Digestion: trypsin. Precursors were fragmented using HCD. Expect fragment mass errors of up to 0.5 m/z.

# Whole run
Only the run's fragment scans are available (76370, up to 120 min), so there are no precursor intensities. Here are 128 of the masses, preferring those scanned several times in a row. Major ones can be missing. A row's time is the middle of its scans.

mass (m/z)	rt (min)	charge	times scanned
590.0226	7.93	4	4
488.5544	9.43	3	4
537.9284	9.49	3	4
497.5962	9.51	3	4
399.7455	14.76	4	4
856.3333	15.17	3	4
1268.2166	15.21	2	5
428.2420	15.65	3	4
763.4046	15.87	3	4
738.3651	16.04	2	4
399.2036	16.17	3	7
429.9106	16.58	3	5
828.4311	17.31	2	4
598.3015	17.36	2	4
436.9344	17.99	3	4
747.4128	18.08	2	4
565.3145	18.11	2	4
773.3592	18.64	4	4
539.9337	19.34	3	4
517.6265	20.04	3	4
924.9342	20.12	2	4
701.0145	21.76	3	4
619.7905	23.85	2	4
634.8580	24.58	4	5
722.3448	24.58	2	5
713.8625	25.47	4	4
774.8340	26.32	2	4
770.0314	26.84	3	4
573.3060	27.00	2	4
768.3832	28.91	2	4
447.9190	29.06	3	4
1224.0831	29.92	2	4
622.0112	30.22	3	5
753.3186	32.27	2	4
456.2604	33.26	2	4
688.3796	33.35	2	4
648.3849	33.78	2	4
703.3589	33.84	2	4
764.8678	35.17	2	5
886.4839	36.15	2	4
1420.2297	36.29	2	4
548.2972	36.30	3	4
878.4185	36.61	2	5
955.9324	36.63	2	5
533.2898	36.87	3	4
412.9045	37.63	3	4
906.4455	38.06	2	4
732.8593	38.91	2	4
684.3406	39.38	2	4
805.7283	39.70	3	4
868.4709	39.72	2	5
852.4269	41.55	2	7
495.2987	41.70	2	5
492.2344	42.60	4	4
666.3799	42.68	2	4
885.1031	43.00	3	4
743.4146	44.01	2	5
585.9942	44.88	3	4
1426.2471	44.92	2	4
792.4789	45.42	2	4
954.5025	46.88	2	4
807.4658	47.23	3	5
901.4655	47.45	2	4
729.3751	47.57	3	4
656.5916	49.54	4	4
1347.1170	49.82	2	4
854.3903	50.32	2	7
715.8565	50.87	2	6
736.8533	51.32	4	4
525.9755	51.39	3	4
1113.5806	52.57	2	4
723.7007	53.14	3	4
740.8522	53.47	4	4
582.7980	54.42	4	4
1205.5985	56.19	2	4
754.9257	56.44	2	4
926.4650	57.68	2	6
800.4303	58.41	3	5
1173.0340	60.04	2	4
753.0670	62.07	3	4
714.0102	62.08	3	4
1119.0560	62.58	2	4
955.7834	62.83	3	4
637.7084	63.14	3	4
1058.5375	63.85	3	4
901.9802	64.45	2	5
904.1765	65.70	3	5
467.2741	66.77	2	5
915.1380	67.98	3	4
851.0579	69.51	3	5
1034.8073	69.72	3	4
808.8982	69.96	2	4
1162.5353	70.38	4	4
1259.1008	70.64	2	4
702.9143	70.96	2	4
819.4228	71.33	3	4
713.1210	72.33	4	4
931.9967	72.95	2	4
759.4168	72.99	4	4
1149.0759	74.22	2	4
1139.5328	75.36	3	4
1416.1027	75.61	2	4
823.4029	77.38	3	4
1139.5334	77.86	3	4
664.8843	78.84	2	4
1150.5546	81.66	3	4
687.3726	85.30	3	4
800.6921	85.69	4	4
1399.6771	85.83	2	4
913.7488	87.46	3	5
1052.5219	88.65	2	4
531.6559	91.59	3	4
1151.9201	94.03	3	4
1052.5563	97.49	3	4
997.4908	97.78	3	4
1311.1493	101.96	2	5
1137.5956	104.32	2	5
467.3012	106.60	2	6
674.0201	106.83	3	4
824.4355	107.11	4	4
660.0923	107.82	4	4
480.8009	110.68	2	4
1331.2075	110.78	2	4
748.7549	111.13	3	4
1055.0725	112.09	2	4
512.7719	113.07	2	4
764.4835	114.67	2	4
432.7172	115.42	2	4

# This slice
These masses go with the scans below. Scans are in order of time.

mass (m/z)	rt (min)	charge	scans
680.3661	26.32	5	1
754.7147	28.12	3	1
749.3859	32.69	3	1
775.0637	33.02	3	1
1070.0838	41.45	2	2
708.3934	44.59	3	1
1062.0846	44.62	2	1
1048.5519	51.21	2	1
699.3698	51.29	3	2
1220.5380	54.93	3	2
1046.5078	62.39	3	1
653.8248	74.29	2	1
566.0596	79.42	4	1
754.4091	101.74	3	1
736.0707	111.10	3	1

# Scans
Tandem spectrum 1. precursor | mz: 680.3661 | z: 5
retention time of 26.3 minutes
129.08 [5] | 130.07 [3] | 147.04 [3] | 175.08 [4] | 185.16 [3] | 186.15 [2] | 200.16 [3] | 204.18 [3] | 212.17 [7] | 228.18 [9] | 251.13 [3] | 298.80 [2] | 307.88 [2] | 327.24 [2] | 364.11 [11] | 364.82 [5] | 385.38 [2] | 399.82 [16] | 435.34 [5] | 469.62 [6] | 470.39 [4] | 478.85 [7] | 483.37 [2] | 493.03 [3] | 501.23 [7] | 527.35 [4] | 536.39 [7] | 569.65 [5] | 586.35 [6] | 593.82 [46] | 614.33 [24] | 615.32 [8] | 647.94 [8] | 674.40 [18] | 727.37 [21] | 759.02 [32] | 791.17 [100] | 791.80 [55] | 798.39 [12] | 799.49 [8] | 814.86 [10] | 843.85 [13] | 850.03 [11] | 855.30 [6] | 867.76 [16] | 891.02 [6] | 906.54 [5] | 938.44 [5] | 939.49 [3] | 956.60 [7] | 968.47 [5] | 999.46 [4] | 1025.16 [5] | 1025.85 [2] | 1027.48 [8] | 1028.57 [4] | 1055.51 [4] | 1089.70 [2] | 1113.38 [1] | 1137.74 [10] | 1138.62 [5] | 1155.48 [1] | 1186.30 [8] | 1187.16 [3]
Hits:
- RGAESILAASAPPQHQERPGAVAIGSVRGQTTGK 90%
Peak identities:
y1	147.04
y2	204.18
b5 2+	251.13
b7 2+	364.11
b8 2+	399.82
b9 2+	435.34
b10 2+	478.85
b5	501.23
a6	586.35
b6	614.33
b6 iso1	615.32
b7	727.37
y22 3+	759.02
y23 3+	791.17
b8	798.39
y24 3+	814.86
y25 3+	843.85
y26 3+	867.76
b10-H2O	938.44
y20 2+	1025.16
b11 or b20 2+	1027.48
y22 2+	1137.74
y23 2+	1186.30

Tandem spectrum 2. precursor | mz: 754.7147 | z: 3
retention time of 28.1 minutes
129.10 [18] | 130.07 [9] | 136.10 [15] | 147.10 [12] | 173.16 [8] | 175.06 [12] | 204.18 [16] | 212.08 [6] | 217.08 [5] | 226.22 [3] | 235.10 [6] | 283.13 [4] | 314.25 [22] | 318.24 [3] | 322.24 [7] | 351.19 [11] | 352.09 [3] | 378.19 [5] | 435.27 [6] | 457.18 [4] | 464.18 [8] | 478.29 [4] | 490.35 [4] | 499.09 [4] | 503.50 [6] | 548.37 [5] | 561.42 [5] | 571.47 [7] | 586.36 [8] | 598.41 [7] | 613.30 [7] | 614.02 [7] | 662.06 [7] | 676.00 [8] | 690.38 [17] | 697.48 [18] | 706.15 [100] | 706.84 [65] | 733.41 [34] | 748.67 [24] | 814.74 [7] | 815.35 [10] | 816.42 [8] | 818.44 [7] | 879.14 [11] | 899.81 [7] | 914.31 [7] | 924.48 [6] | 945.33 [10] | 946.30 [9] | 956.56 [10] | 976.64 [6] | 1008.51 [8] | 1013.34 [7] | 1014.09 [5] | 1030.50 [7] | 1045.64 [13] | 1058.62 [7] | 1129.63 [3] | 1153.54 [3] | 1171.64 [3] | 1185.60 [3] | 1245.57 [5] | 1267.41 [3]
Hits:
- ATGEM(+15.99)KEQTEWHRVVLFGK 99%
Peak identities:
y1-H2O	129.10
y1	147.10
b2	173.16
y2	204.18
b3-H2O	212.08
y3	351.19
y3 iso1	352.09
y4	464.18
y9 2+	571.47
y17 3+	697.48
b18 3+	706.15
parent-H2O 3+	748.67
y13 2+	815.35
y7	818.44
y14 2+	879.14
b16 2+	956.56
y16-NH3 2+ or y16-H2O 2+	1008.51
y17 2+	1045.64
b18 2+	1058.62

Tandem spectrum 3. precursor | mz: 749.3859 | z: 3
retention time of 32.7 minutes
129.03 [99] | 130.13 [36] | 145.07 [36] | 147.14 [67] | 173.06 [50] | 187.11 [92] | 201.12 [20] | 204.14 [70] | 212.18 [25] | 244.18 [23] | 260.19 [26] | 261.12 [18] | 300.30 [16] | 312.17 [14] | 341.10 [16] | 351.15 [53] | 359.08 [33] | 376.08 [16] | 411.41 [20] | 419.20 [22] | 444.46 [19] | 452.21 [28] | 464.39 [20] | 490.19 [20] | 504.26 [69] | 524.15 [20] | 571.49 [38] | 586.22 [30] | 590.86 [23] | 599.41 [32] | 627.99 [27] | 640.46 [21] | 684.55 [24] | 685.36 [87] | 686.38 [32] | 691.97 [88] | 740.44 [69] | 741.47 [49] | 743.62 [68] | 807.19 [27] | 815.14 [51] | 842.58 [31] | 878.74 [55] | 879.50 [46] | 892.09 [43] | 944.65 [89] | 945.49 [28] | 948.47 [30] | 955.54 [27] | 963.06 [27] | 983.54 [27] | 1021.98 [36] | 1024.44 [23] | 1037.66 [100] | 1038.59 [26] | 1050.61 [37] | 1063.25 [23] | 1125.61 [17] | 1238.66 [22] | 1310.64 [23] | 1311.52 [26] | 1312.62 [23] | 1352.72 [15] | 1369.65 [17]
Relative to scan 2, the neutral mass is about 15.99 Da lighter. Recurring here: scan 2's b2, y1, y2, y3, y4, y9 2+, y13 2+ and y14 2+. Shifted by that mass, divided by the ion's charge: scan 2's b16 2+ to 948.47, b18 2+ to 1050.61, y17 2+ to 1037.66, y17 3+ to 691.97.
Hits:
- ATGEMKEQTEWHRVVLFGK 99%
Peak identities:
y1-H2O	129.03
a2	145.07
y1	147.14
b2	173.06
y2-NH3	187.11
y2	204.14
b4-H2O	341.10
y3	351.15
b4	359.08
y4	464.39
b5	490.19
y9 2+	571.49
y17 3+	691.97
parent-H2O 3+	743.62
y13 2+	815.14
b14 2+	842.58
y14 2+	878.74
b15 2+	892.09
y15 2+	944.65
b16 2+	948.47
y8	955.54
b17 2+	1021.98
y17 2+	1037.66
b18 2+	1050.61

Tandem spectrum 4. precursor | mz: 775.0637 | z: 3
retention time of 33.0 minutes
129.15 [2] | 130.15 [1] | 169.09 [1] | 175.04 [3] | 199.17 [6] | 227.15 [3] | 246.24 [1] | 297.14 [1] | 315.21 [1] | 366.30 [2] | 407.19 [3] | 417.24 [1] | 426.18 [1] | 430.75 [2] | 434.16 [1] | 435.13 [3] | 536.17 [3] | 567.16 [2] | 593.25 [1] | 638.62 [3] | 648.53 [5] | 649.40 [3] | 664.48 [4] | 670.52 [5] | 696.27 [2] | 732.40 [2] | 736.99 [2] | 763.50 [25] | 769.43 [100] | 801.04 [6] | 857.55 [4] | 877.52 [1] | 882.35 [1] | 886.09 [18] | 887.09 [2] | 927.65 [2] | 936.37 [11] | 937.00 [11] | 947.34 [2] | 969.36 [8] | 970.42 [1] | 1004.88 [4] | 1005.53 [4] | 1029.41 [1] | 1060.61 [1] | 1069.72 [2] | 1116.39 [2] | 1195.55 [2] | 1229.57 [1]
Hits:
- QGEHTGIQLILSGEESQRGQR 99%
Peak identities:
y1	175.04
b4-NH3	435.13
b5-NH3	536.17
y10 2+	567.16
y18 3+	670.52
y13 2+	736.99
parent-H2O 3+	769.43
y14 2+	801.04
y15 2+	857.55
y16 2+	886.09
y17 2+ or a9	936.37
y18 2+	1005.53
y19 2+	1069.72

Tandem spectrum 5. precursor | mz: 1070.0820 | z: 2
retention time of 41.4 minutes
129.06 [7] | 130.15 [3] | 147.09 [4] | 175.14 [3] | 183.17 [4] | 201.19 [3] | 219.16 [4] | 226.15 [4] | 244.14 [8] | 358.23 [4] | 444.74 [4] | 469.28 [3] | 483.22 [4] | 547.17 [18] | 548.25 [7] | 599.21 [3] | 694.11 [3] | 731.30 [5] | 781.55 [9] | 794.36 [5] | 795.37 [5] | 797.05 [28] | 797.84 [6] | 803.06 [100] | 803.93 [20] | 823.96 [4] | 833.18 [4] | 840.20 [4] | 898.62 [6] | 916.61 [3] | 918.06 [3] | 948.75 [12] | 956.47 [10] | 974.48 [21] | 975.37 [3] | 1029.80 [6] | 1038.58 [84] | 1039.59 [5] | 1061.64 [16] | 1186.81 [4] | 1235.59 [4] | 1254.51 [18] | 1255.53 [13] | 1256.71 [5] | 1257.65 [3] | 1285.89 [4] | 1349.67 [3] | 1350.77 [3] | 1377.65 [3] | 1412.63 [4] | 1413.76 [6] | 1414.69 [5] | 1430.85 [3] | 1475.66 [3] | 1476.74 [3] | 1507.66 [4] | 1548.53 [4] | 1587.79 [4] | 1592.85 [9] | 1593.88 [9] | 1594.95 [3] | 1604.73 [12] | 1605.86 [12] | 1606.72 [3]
Hits:
- M(+15.99)VGKDPRSDIALIQIQNPK 99%
Peak identities:
y1-H2O	129.06
y1	147.09
a2	219.16
y2-H2O	226.15
y2	244.14
y3	358.23
y4-NH3	469.28
b5	547.17
b5 iso1	548.25
y5	599.21
y14 2+	797.05
b17 2+	948.75
a9	974.48
y11-NH3	1235.59
b13	1412.63
y14	1592.85
y14 iso1	1593.88

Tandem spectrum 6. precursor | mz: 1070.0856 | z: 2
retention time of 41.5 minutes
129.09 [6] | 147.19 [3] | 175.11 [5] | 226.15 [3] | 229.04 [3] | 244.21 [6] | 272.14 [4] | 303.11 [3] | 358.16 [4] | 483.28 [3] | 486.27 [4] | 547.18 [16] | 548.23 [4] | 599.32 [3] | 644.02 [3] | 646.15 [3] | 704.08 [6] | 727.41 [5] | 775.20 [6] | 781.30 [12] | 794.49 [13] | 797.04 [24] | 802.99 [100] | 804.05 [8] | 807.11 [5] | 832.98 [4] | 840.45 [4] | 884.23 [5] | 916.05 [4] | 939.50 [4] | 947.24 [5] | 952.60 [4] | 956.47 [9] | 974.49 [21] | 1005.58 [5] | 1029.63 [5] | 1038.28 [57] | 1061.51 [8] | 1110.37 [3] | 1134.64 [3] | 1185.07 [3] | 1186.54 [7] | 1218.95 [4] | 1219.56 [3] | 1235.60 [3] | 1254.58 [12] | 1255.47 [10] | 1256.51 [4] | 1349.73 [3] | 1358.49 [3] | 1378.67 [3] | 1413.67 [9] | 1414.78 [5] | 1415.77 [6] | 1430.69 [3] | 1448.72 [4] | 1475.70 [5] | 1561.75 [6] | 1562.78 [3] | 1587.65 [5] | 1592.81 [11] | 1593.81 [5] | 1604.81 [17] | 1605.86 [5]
The same precursor as scan 5 and at about the same time. The peaks in common include scan 5's b5, y1, y2, y3, y5, y14 and y14 2+.
Hits:
- M(+15.99)VGKDPRSDIALIQIQNPK 99%
Peak identities:
y1-H2O	129.09
y1	147.19
y2-H2O	226.15
b2-H2O	229.04
y2	244.21
y3	358.16
y4	486.27
b5	547.18
b5 iso1	548.23
y5	599.32
y6	727.41
y14 2+	797.04
y7	840.45
a9	974.49
b11	1186.54
y11-NH3	1235.60
y14	1592.81
y14 iso1	1593.81

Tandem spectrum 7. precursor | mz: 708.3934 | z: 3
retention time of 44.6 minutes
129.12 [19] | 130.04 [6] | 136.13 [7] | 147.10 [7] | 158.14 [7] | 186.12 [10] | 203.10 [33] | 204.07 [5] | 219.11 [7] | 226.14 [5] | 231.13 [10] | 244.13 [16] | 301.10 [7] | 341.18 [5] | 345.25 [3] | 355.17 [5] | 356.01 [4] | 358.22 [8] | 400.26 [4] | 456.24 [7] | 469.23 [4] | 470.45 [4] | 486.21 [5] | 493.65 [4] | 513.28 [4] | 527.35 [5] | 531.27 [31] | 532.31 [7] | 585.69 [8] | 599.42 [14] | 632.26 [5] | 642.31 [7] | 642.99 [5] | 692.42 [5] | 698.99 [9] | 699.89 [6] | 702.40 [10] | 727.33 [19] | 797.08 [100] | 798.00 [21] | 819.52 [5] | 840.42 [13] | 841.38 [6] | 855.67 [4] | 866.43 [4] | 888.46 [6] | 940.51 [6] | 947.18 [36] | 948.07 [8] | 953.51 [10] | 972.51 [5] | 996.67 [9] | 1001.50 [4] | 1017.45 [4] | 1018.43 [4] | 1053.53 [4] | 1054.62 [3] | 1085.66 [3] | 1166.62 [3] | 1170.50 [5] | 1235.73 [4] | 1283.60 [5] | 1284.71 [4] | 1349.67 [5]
Relative to scan 5, this peptide measures about 15.99 Da lighter. The peaks in common include scan 5's y1, y2, y3, y5 and y14 2+. Shifted by that mass, divided by the ion's charge: scan 5's b5 to 531.27, b17 2+ to 940.51.
Hits:
- MVGKDPRSDIALIQIQNPK 99%
Peak identities:
y1-H2O	129.12
y1	147.10
a2	203.10
y2-H2O	226.14
b2	231.13
y2	244.13
y3-NH3	341.18
y3	358.22
y4-NH3	469.23
y4	486.21
b5	531.27
b5 iso1	532.31
b11 2+	585.69
y5	599.42
b12 2+	642.31
b13 2+	698.99
parent-H2O 3+	702.40
y6	727.33
y14 2+	797.08
b15 2+	819.52
y7	840.42
y7 iso1	841.38
b17 2+	940.51
y17 2+	947.18
y8	953.51
y18 2+	996.67
b11	1170.50
y11-NH3	1235.73
b12	1283.60
b12 iso1	1284.71

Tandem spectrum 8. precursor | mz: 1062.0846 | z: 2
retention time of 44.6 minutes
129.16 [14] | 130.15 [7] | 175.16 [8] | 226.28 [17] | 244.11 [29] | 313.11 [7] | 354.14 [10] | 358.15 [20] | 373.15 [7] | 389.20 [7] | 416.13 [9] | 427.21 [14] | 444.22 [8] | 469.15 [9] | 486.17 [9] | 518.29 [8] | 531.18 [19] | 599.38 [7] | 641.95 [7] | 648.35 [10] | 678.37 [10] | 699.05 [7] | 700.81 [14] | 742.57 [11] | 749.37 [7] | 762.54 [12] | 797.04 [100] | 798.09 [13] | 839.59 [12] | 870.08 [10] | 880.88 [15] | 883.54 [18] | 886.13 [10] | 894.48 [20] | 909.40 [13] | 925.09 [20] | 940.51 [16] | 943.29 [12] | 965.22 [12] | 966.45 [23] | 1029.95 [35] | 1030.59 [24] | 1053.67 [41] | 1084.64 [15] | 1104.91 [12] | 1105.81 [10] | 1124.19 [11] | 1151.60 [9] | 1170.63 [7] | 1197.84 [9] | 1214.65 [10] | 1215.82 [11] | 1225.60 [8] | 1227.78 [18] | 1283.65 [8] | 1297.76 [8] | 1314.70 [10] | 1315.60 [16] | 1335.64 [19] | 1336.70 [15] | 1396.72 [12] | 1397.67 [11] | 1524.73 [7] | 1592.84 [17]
Same neutral mass as scan 7, at another charge and at about the same time. Recurring here: that scan's b12, b13 2+, b17 2+, y2, y3, y4, y5 and y14 2+.
Hits:
- MVGKDPRSDIALIQIQNPK 99%
Peak identities:
y1-H2O	129.16
y2	244.11
y3	358.15
b4	416.13
y4-NH3	469.15
y4	486.17
b5	531.18
y5	599.38
b13 2+	699.05
y14 2+	797.04
b16 2+	883.54
b17 2+	940.51
b11	1170.63
b12	1283.65
b13	1396.72
b13 iso1	1397.67
b14	1524.73
y14	1592.84

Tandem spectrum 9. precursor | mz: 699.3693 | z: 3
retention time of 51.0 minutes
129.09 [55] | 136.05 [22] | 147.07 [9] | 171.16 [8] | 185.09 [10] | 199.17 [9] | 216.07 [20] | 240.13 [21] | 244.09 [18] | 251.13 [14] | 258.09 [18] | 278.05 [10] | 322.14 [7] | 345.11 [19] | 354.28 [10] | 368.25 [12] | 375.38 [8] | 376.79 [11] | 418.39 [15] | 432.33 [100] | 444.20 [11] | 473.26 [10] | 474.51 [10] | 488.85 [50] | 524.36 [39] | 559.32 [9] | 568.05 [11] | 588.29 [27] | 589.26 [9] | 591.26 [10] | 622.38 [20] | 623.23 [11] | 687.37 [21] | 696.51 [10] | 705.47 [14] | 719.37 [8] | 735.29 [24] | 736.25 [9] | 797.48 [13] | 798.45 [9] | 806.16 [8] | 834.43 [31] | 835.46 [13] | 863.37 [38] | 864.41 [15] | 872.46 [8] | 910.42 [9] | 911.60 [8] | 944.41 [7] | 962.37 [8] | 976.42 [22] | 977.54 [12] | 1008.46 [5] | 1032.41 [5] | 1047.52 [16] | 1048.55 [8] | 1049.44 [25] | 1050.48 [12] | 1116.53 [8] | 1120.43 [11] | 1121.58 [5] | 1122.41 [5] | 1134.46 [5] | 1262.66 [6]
Hits:
- LHAHYLQLASQFVSQEKP 99%
Peak identities:
Imm-Y	136.05
y2	244.09
b2	251.13
b3	322.14
b6 2+	368.25
b7 2+	432.33
b8 2+	488.85
b9 2+	524.36
b10 2+	568.05
y5	588.29
y5 iso1	589.26
b5	622.38
y6	687.37
b12-H2O 2+	696.51
b12 2+	705.47
b6	735.29
b6 iso1	736.25
y7	834.43
y7 iso1	835.46
b7	863.37
b7 iso1	864.41
y8-H2O	944.41
y8	962.37
b8	976.42
b8 iso1	977.54
y9-NH3	1032.41
b9	1047.52
b9 iso1	1048.55
y9	1049.44
y9 iso1	1050.48
b10-H2O	1116.53
y10	1120.43
y10 iso1	1121.58
b10	1134.46
b11	1262.66

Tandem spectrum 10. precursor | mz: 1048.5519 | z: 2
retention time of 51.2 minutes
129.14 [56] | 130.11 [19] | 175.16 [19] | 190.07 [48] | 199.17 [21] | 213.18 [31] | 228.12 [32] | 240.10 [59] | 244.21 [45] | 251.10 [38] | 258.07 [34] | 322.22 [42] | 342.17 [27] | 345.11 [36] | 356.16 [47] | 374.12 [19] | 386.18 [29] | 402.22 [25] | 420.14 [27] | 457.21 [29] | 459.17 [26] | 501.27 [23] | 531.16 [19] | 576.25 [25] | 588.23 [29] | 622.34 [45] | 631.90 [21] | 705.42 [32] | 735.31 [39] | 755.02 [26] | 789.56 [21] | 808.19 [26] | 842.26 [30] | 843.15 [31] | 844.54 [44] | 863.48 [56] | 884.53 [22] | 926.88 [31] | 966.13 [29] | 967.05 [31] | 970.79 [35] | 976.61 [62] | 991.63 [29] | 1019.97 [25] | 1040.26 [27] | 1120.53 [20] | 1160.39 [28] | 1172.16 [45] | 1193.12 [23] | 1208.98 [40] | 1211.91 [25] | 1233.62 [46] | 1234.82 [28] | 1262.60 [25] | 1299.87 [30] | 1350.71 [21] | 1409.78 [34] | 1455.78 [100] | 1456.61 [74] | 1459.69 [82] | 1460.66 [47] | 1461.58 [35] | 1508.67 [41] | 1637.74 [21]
Same neutral mass as scan 9, at another charge and at about the same time. The peaks in common include that scan's b6, b7, b8, b11, b12 2+, y2, y5 and y10.
Hits:
- LHAHYLQLASQFVSQEKP 99%
Peak identities:
y2	244.21
b2	251.10
b3	322.22
b4	459.17
y4	501.27
y5	588.23
b5	622.34
b11 2+	631.90
b12 2+	705.42
b6	735.31
b13 2+	755.02
b7	863.48
b8	976.61
y10	1120.53
y11	1233.62
y11 iso1	1234.82
b11	1262.60
b12	1409.78
y14	1637.74

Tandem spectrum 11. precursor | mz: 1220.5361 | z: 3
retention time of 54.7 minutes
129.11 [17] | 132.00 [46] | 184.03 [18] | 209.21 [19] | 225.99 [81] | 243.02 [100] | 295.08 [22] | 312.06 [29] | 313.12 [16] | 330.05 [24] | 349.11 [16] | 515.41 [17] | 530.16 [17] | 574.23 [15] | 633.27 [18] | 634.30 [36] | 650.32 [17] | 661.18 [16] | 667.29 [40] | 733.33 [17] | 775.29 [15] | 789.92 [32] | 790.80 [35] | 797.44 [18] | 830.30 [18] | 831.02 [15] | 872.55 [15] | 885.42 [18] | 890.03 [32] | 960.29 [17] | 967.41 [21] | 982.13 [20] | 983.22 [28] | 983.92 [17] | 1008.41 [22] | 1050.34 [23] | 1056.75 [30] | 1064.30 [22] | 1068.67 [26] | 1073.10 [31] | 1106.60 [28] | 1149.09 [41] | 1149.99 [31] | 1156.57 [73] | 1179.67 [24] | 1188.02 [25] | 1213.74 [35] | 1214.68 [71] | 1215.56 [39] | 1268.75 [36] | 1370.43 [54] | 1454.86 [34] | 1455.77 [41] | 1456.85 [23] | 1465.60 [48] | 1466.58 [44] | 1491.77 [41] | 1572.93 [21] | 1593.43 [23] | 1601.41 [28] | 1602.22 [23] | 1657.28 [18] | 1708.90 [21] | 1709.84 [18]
Hits:
- NQSQGYNQWQQ(+0.98)GQFWGQKPWSQHYHQGYY 35%
- NQSQGYNQWQQGQFWGQ(+0.98)KPWSQHYHQGYY 20%
- NQSQGYNQWQ(+0.98)QGQFWGQKPWSQHYHQGYY 10%
- NQSQGYNQWQQGQFWGQKPWSQHYHQGYY picked at isotope +1 10%
Peak identities for the leading candidate:
b2-NH3	225.99
b2	243.02
b3-H2O	312.06
b3	330.05
b5	515.41
y4	530.16
y5-NH3 or a6	650.32
b6-NH3	661.18
y5	667.29
y11 2+	733.33
b7-NH3	775.29
y12 2+	797.44
y6	830.30
y14 2+	890.03
y7	967.41
y15 2+	983.22
y16 2+	1056.75
b9	1106.60
y18 2+	1149.09
y19 2+	1213.74
parent-H2O 3+	1214.68
y21 2+	1370.43
y11	1465.60
y11 iso1	1466.58
y23 2+	1491.77

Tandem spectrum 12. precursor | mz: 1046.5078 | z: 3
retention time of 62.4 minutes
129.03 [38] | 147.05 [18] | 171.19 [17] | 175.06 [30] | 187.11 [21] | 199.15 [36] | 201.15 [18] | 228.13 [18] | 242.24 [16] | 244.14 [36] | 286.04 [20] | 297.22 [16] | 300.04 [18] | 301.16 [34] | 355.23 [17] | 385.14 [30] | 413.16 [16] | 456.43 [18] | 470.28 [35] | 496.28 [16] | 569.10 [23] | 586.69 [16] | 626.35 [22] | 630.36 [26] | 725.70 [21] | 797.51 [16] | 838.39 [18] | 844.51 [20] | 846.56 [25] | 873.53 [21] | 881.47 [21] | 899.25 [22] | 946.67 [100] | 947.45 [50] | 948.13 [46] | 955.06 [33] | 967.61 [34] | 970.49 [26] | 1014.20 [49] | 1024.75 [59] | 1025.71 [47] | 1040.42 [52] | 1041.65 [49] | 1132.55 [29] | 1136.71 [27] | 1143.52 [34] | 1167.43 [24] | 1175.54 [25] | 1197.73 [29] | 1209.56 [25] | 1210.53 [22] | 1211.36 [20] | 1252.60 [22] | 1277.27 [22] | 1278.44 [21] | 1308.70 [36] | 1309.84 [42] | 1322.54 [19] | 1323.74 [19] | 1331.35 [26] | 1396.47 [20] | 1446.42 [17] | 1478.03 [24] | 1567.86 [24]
Hits: unassigned

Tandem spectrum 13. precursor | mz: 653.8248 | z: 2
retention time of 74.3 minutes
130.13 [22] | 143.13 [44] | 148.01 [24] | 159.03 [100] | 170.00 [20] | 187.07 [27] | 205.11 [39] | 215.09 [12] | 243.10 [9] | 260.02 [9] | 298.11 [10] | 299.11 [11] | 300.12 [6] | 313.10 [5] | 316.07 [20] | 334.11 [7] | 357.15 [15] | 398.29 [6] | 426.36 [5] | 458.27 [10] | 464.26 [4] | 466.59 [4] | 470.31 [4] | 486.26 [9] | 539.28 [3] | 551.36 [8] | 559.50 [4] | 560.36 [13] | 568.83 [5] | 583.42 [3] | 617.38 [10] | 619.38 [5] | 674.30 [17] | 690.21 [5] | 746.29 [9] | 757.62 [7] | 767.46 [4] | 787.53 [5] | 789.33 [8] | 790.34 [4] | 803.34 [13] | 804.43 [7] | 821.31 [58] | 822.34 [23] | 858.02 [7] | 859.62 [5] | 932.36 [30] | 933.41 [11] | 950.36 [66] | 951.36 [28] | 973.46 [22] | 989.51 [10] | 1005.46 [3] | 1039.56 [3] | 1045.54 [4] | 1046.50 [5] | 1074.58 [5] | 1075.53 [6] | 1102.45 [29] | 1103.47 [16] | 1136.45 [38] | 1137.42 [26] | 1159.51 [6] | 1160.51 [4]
Hits:
- GLWEFRLAEGE 99%
Peak identities:
a2	143.13
y1	148.01
Imm-W	159.03
y2-H2O	187.07
y2	205.11
y3-H2O	316.07
y3	334.11
b3	357.15
a4	458.27
b4	486.26
y9 2+	568.83
y6	674.30
b6	789.33
b6 iso1	790.34
y7-H2O	803.34
y7-H2O iso1	804.43
y7	821.31
y7 iso1	822.34
y8-H2O	932.36
y8	950.36
y8 iso1	951.36
b8	973.46
a9	1074.58
b9	1102.45
b9 iso1	1103.47
y9	1136.45
y9 iso1	1137.42
b10	1159.51
b10 iso1	1160.51

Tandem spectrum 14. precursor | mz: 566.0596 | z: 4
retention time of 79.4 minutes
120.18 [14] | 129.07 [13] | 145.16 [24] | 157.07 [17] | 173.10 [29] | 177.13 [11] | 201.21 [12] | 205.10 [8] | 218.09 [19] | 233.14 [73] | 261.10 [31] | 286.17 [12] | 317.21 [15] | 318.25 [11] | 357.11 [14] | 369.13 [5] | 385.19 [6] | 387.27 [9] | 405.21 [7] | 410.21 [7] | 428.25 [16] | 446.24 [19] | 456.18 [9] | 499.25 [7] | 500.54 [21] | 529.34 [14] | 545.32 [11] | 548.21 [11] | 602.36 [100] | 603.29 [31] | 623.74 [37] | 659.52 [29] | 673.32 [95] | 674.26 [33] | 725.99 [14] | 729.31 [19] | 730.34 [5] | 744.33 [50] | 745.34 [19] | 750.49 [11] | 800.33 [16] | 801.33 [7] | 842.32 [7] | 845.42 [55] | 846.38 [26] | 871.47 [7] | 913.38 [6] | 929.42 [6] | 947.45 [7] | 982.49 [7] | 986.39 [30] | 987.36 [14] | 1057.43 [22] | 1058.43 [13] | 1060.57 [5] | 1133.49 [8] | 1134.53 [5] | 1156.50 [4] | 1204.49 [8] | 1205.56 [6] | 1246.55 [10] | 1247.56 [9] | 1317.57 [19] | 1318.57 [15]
Hits:
- LFGSIGTRDIADAVTAAGVEVAK 99%
Peak identities:
y1-H2O	129.07
y2	218.09
a2	233.14
b2	261.10
y3	317.21
b4	405.21
y4-H2O	428.25
y4	446.24
y11-H2O 2+	499.25
y16 3+	529.34
y5	545.32
y6	602.36
y6 iso1	603.29
b12 2+	623.74
b13 2+	659.52
y7	673.32
y7 iso1	674.26
y8	744.33
y8 iso1	745.34
b15-H2O 2+	750.49
y9	845.42
y9 iso1	846.38
b9	947.45
b10	1060.57
b12	1246.55
b12 iso1	1247.56
b13	1317.57
b13 iso1	1318.57

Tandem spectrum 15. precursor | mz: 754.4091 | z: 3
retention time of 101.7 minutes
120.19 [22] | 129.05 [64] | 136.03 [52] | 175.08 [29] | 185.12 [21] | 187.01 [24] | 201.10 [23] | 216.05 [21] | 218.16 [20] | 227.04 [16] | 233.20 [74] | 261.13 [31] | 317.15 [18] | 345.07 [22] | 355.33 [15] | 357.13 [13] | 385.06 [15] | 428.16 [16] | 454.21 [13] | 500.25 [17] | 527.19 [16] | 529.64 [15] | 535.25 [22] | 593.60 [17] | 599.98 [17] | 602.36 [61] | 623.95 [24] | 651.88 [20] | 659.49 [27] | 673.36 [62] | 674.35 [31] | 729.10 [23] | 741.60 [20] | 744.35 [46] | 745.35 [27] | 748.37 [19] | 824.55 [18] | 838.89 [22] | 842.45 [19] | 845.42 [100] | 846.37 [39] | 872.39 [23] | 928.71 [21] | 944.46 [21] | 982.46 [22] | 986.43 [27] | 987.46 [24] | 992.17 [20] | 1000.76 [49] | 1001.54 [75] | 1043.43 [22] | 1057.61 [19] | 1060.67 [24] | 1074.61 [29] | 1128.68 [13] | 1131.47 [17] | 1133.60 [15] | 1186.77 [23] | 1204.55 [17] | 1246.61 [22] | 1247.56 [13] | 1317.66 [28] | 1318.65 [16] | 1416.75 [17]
The same neutral mass as scan 14, in a different charge state, but 22 min later. The peaks in common include scan 14's b13, b13 2+, y2, y3, y6, y7, y8 and y9.
Hits:
- LFGSIGTRDIADAVTAAGVEVAK 99%
Peak identities:
Imm-F	120.19
y1-H2O	129.05
y2-NH3	201.10
y2	218.16
a2	233.20
b2	261.13
y3	317.15
b5-H2O	500.25
y6	602.36
b12 2+	623.95
b13 2+	659.49
y7	673.36
y7 iso1	674.35
y8	744.35
y8 iso1	745.35
parent-H2O 3+	748.37
y9	845.42
y9 iso1	846.37
y18 2+	872.39
y10	944.46
y21-H2O 2+	992.17
y21 2+	1000.76
b10-NH3	1043.43
b10	1060.67
y22 2+	1074.61
b11	1131.47
b12	1246.61
b12 iso1	1247.56
b13	1317.66
b13 iso1	1318.65
b14	1416.75

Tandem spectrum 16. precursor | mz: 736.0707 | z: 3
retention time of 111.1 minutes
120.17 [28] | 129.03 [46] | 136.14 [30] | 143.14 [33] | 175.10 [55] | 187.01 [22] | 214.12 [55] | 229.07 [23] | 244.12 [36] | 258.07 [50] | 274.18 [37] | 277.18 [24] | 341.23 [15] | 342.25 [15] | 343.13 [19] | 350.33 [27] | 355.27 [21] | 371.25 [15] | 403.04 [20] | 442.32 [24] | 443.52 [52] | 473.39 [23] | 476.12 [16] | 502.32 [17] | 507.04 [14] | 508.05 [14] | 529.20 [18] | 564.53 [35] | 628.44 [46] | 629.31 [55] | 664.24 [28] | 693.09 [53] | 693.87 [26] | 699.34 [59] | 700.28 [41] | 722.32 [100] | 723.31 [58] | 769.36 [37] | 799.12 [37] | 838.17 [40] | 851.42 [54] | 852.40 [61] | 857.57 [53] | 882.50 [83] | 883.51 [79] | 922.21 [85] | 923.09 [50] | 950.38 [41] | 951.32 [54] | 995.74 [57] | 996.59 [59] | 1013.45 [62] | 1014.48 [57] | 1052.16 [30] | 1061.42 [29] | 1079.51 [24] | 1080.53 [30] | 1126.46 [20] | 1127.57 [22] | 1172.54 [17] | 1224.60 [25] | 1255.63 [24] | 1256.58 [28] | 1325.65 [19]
Hits:
- TVVREAIIMLEVEGYVEVR picked at isotope +1 99%
Peak identities:
Imm-Y	136.14
y1	175.10
b4 2+	229.07
y2	274.18
y3	403.04
y4	502.32
b11 2+	628.44
y6	722.32
y6 iso1	723.31
b7	769.36
y7	851.42
b15 2+	852.40
b8	882.50
y8	950.38
b9	1013.45
y9	1079.51
b11	1255.63

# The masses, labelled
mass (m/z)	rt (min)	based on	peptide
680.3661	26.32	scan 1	RGAESILAASAPPQHQERPGAVAIGSVRGQTTGK
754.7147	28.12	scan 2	ATGEM(+15.99)KEQTEWHRVVLFGK
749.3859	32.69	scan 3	ATGEMKEQTEWHRVVLFGK
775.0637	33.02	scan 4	QGEHTGIQLILSGEESQRGQR
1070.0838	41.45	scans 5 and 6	M(+15.99)VGKDPRSDIALIQIQNPK
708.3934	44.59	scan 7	MVGKDPRSDIALIQIQNPK
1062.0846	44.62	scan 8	MVGKDPRSDIALIQIQNPK
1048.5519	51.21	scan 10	LHAHYLQLASQFVSQEKP
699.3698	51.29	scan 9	LHAHYLQLASQFVSQEKP
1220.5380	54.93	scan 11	NQSQGYNQWQQ(+0.98)GQFWGQKPWSQHYHQGYY (only a guess)
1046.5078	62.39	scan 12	no label
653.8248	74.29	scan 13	GLWEFRLAEGE
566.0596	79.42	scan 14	LFGSIGTRDIADAVTAAGVEVAK
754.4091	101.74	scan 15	LFGSIGTRDIADAVTAAGVEVAK
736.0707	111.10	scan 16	TVVREAIIMLEVEGYVEVR picked at isotope +1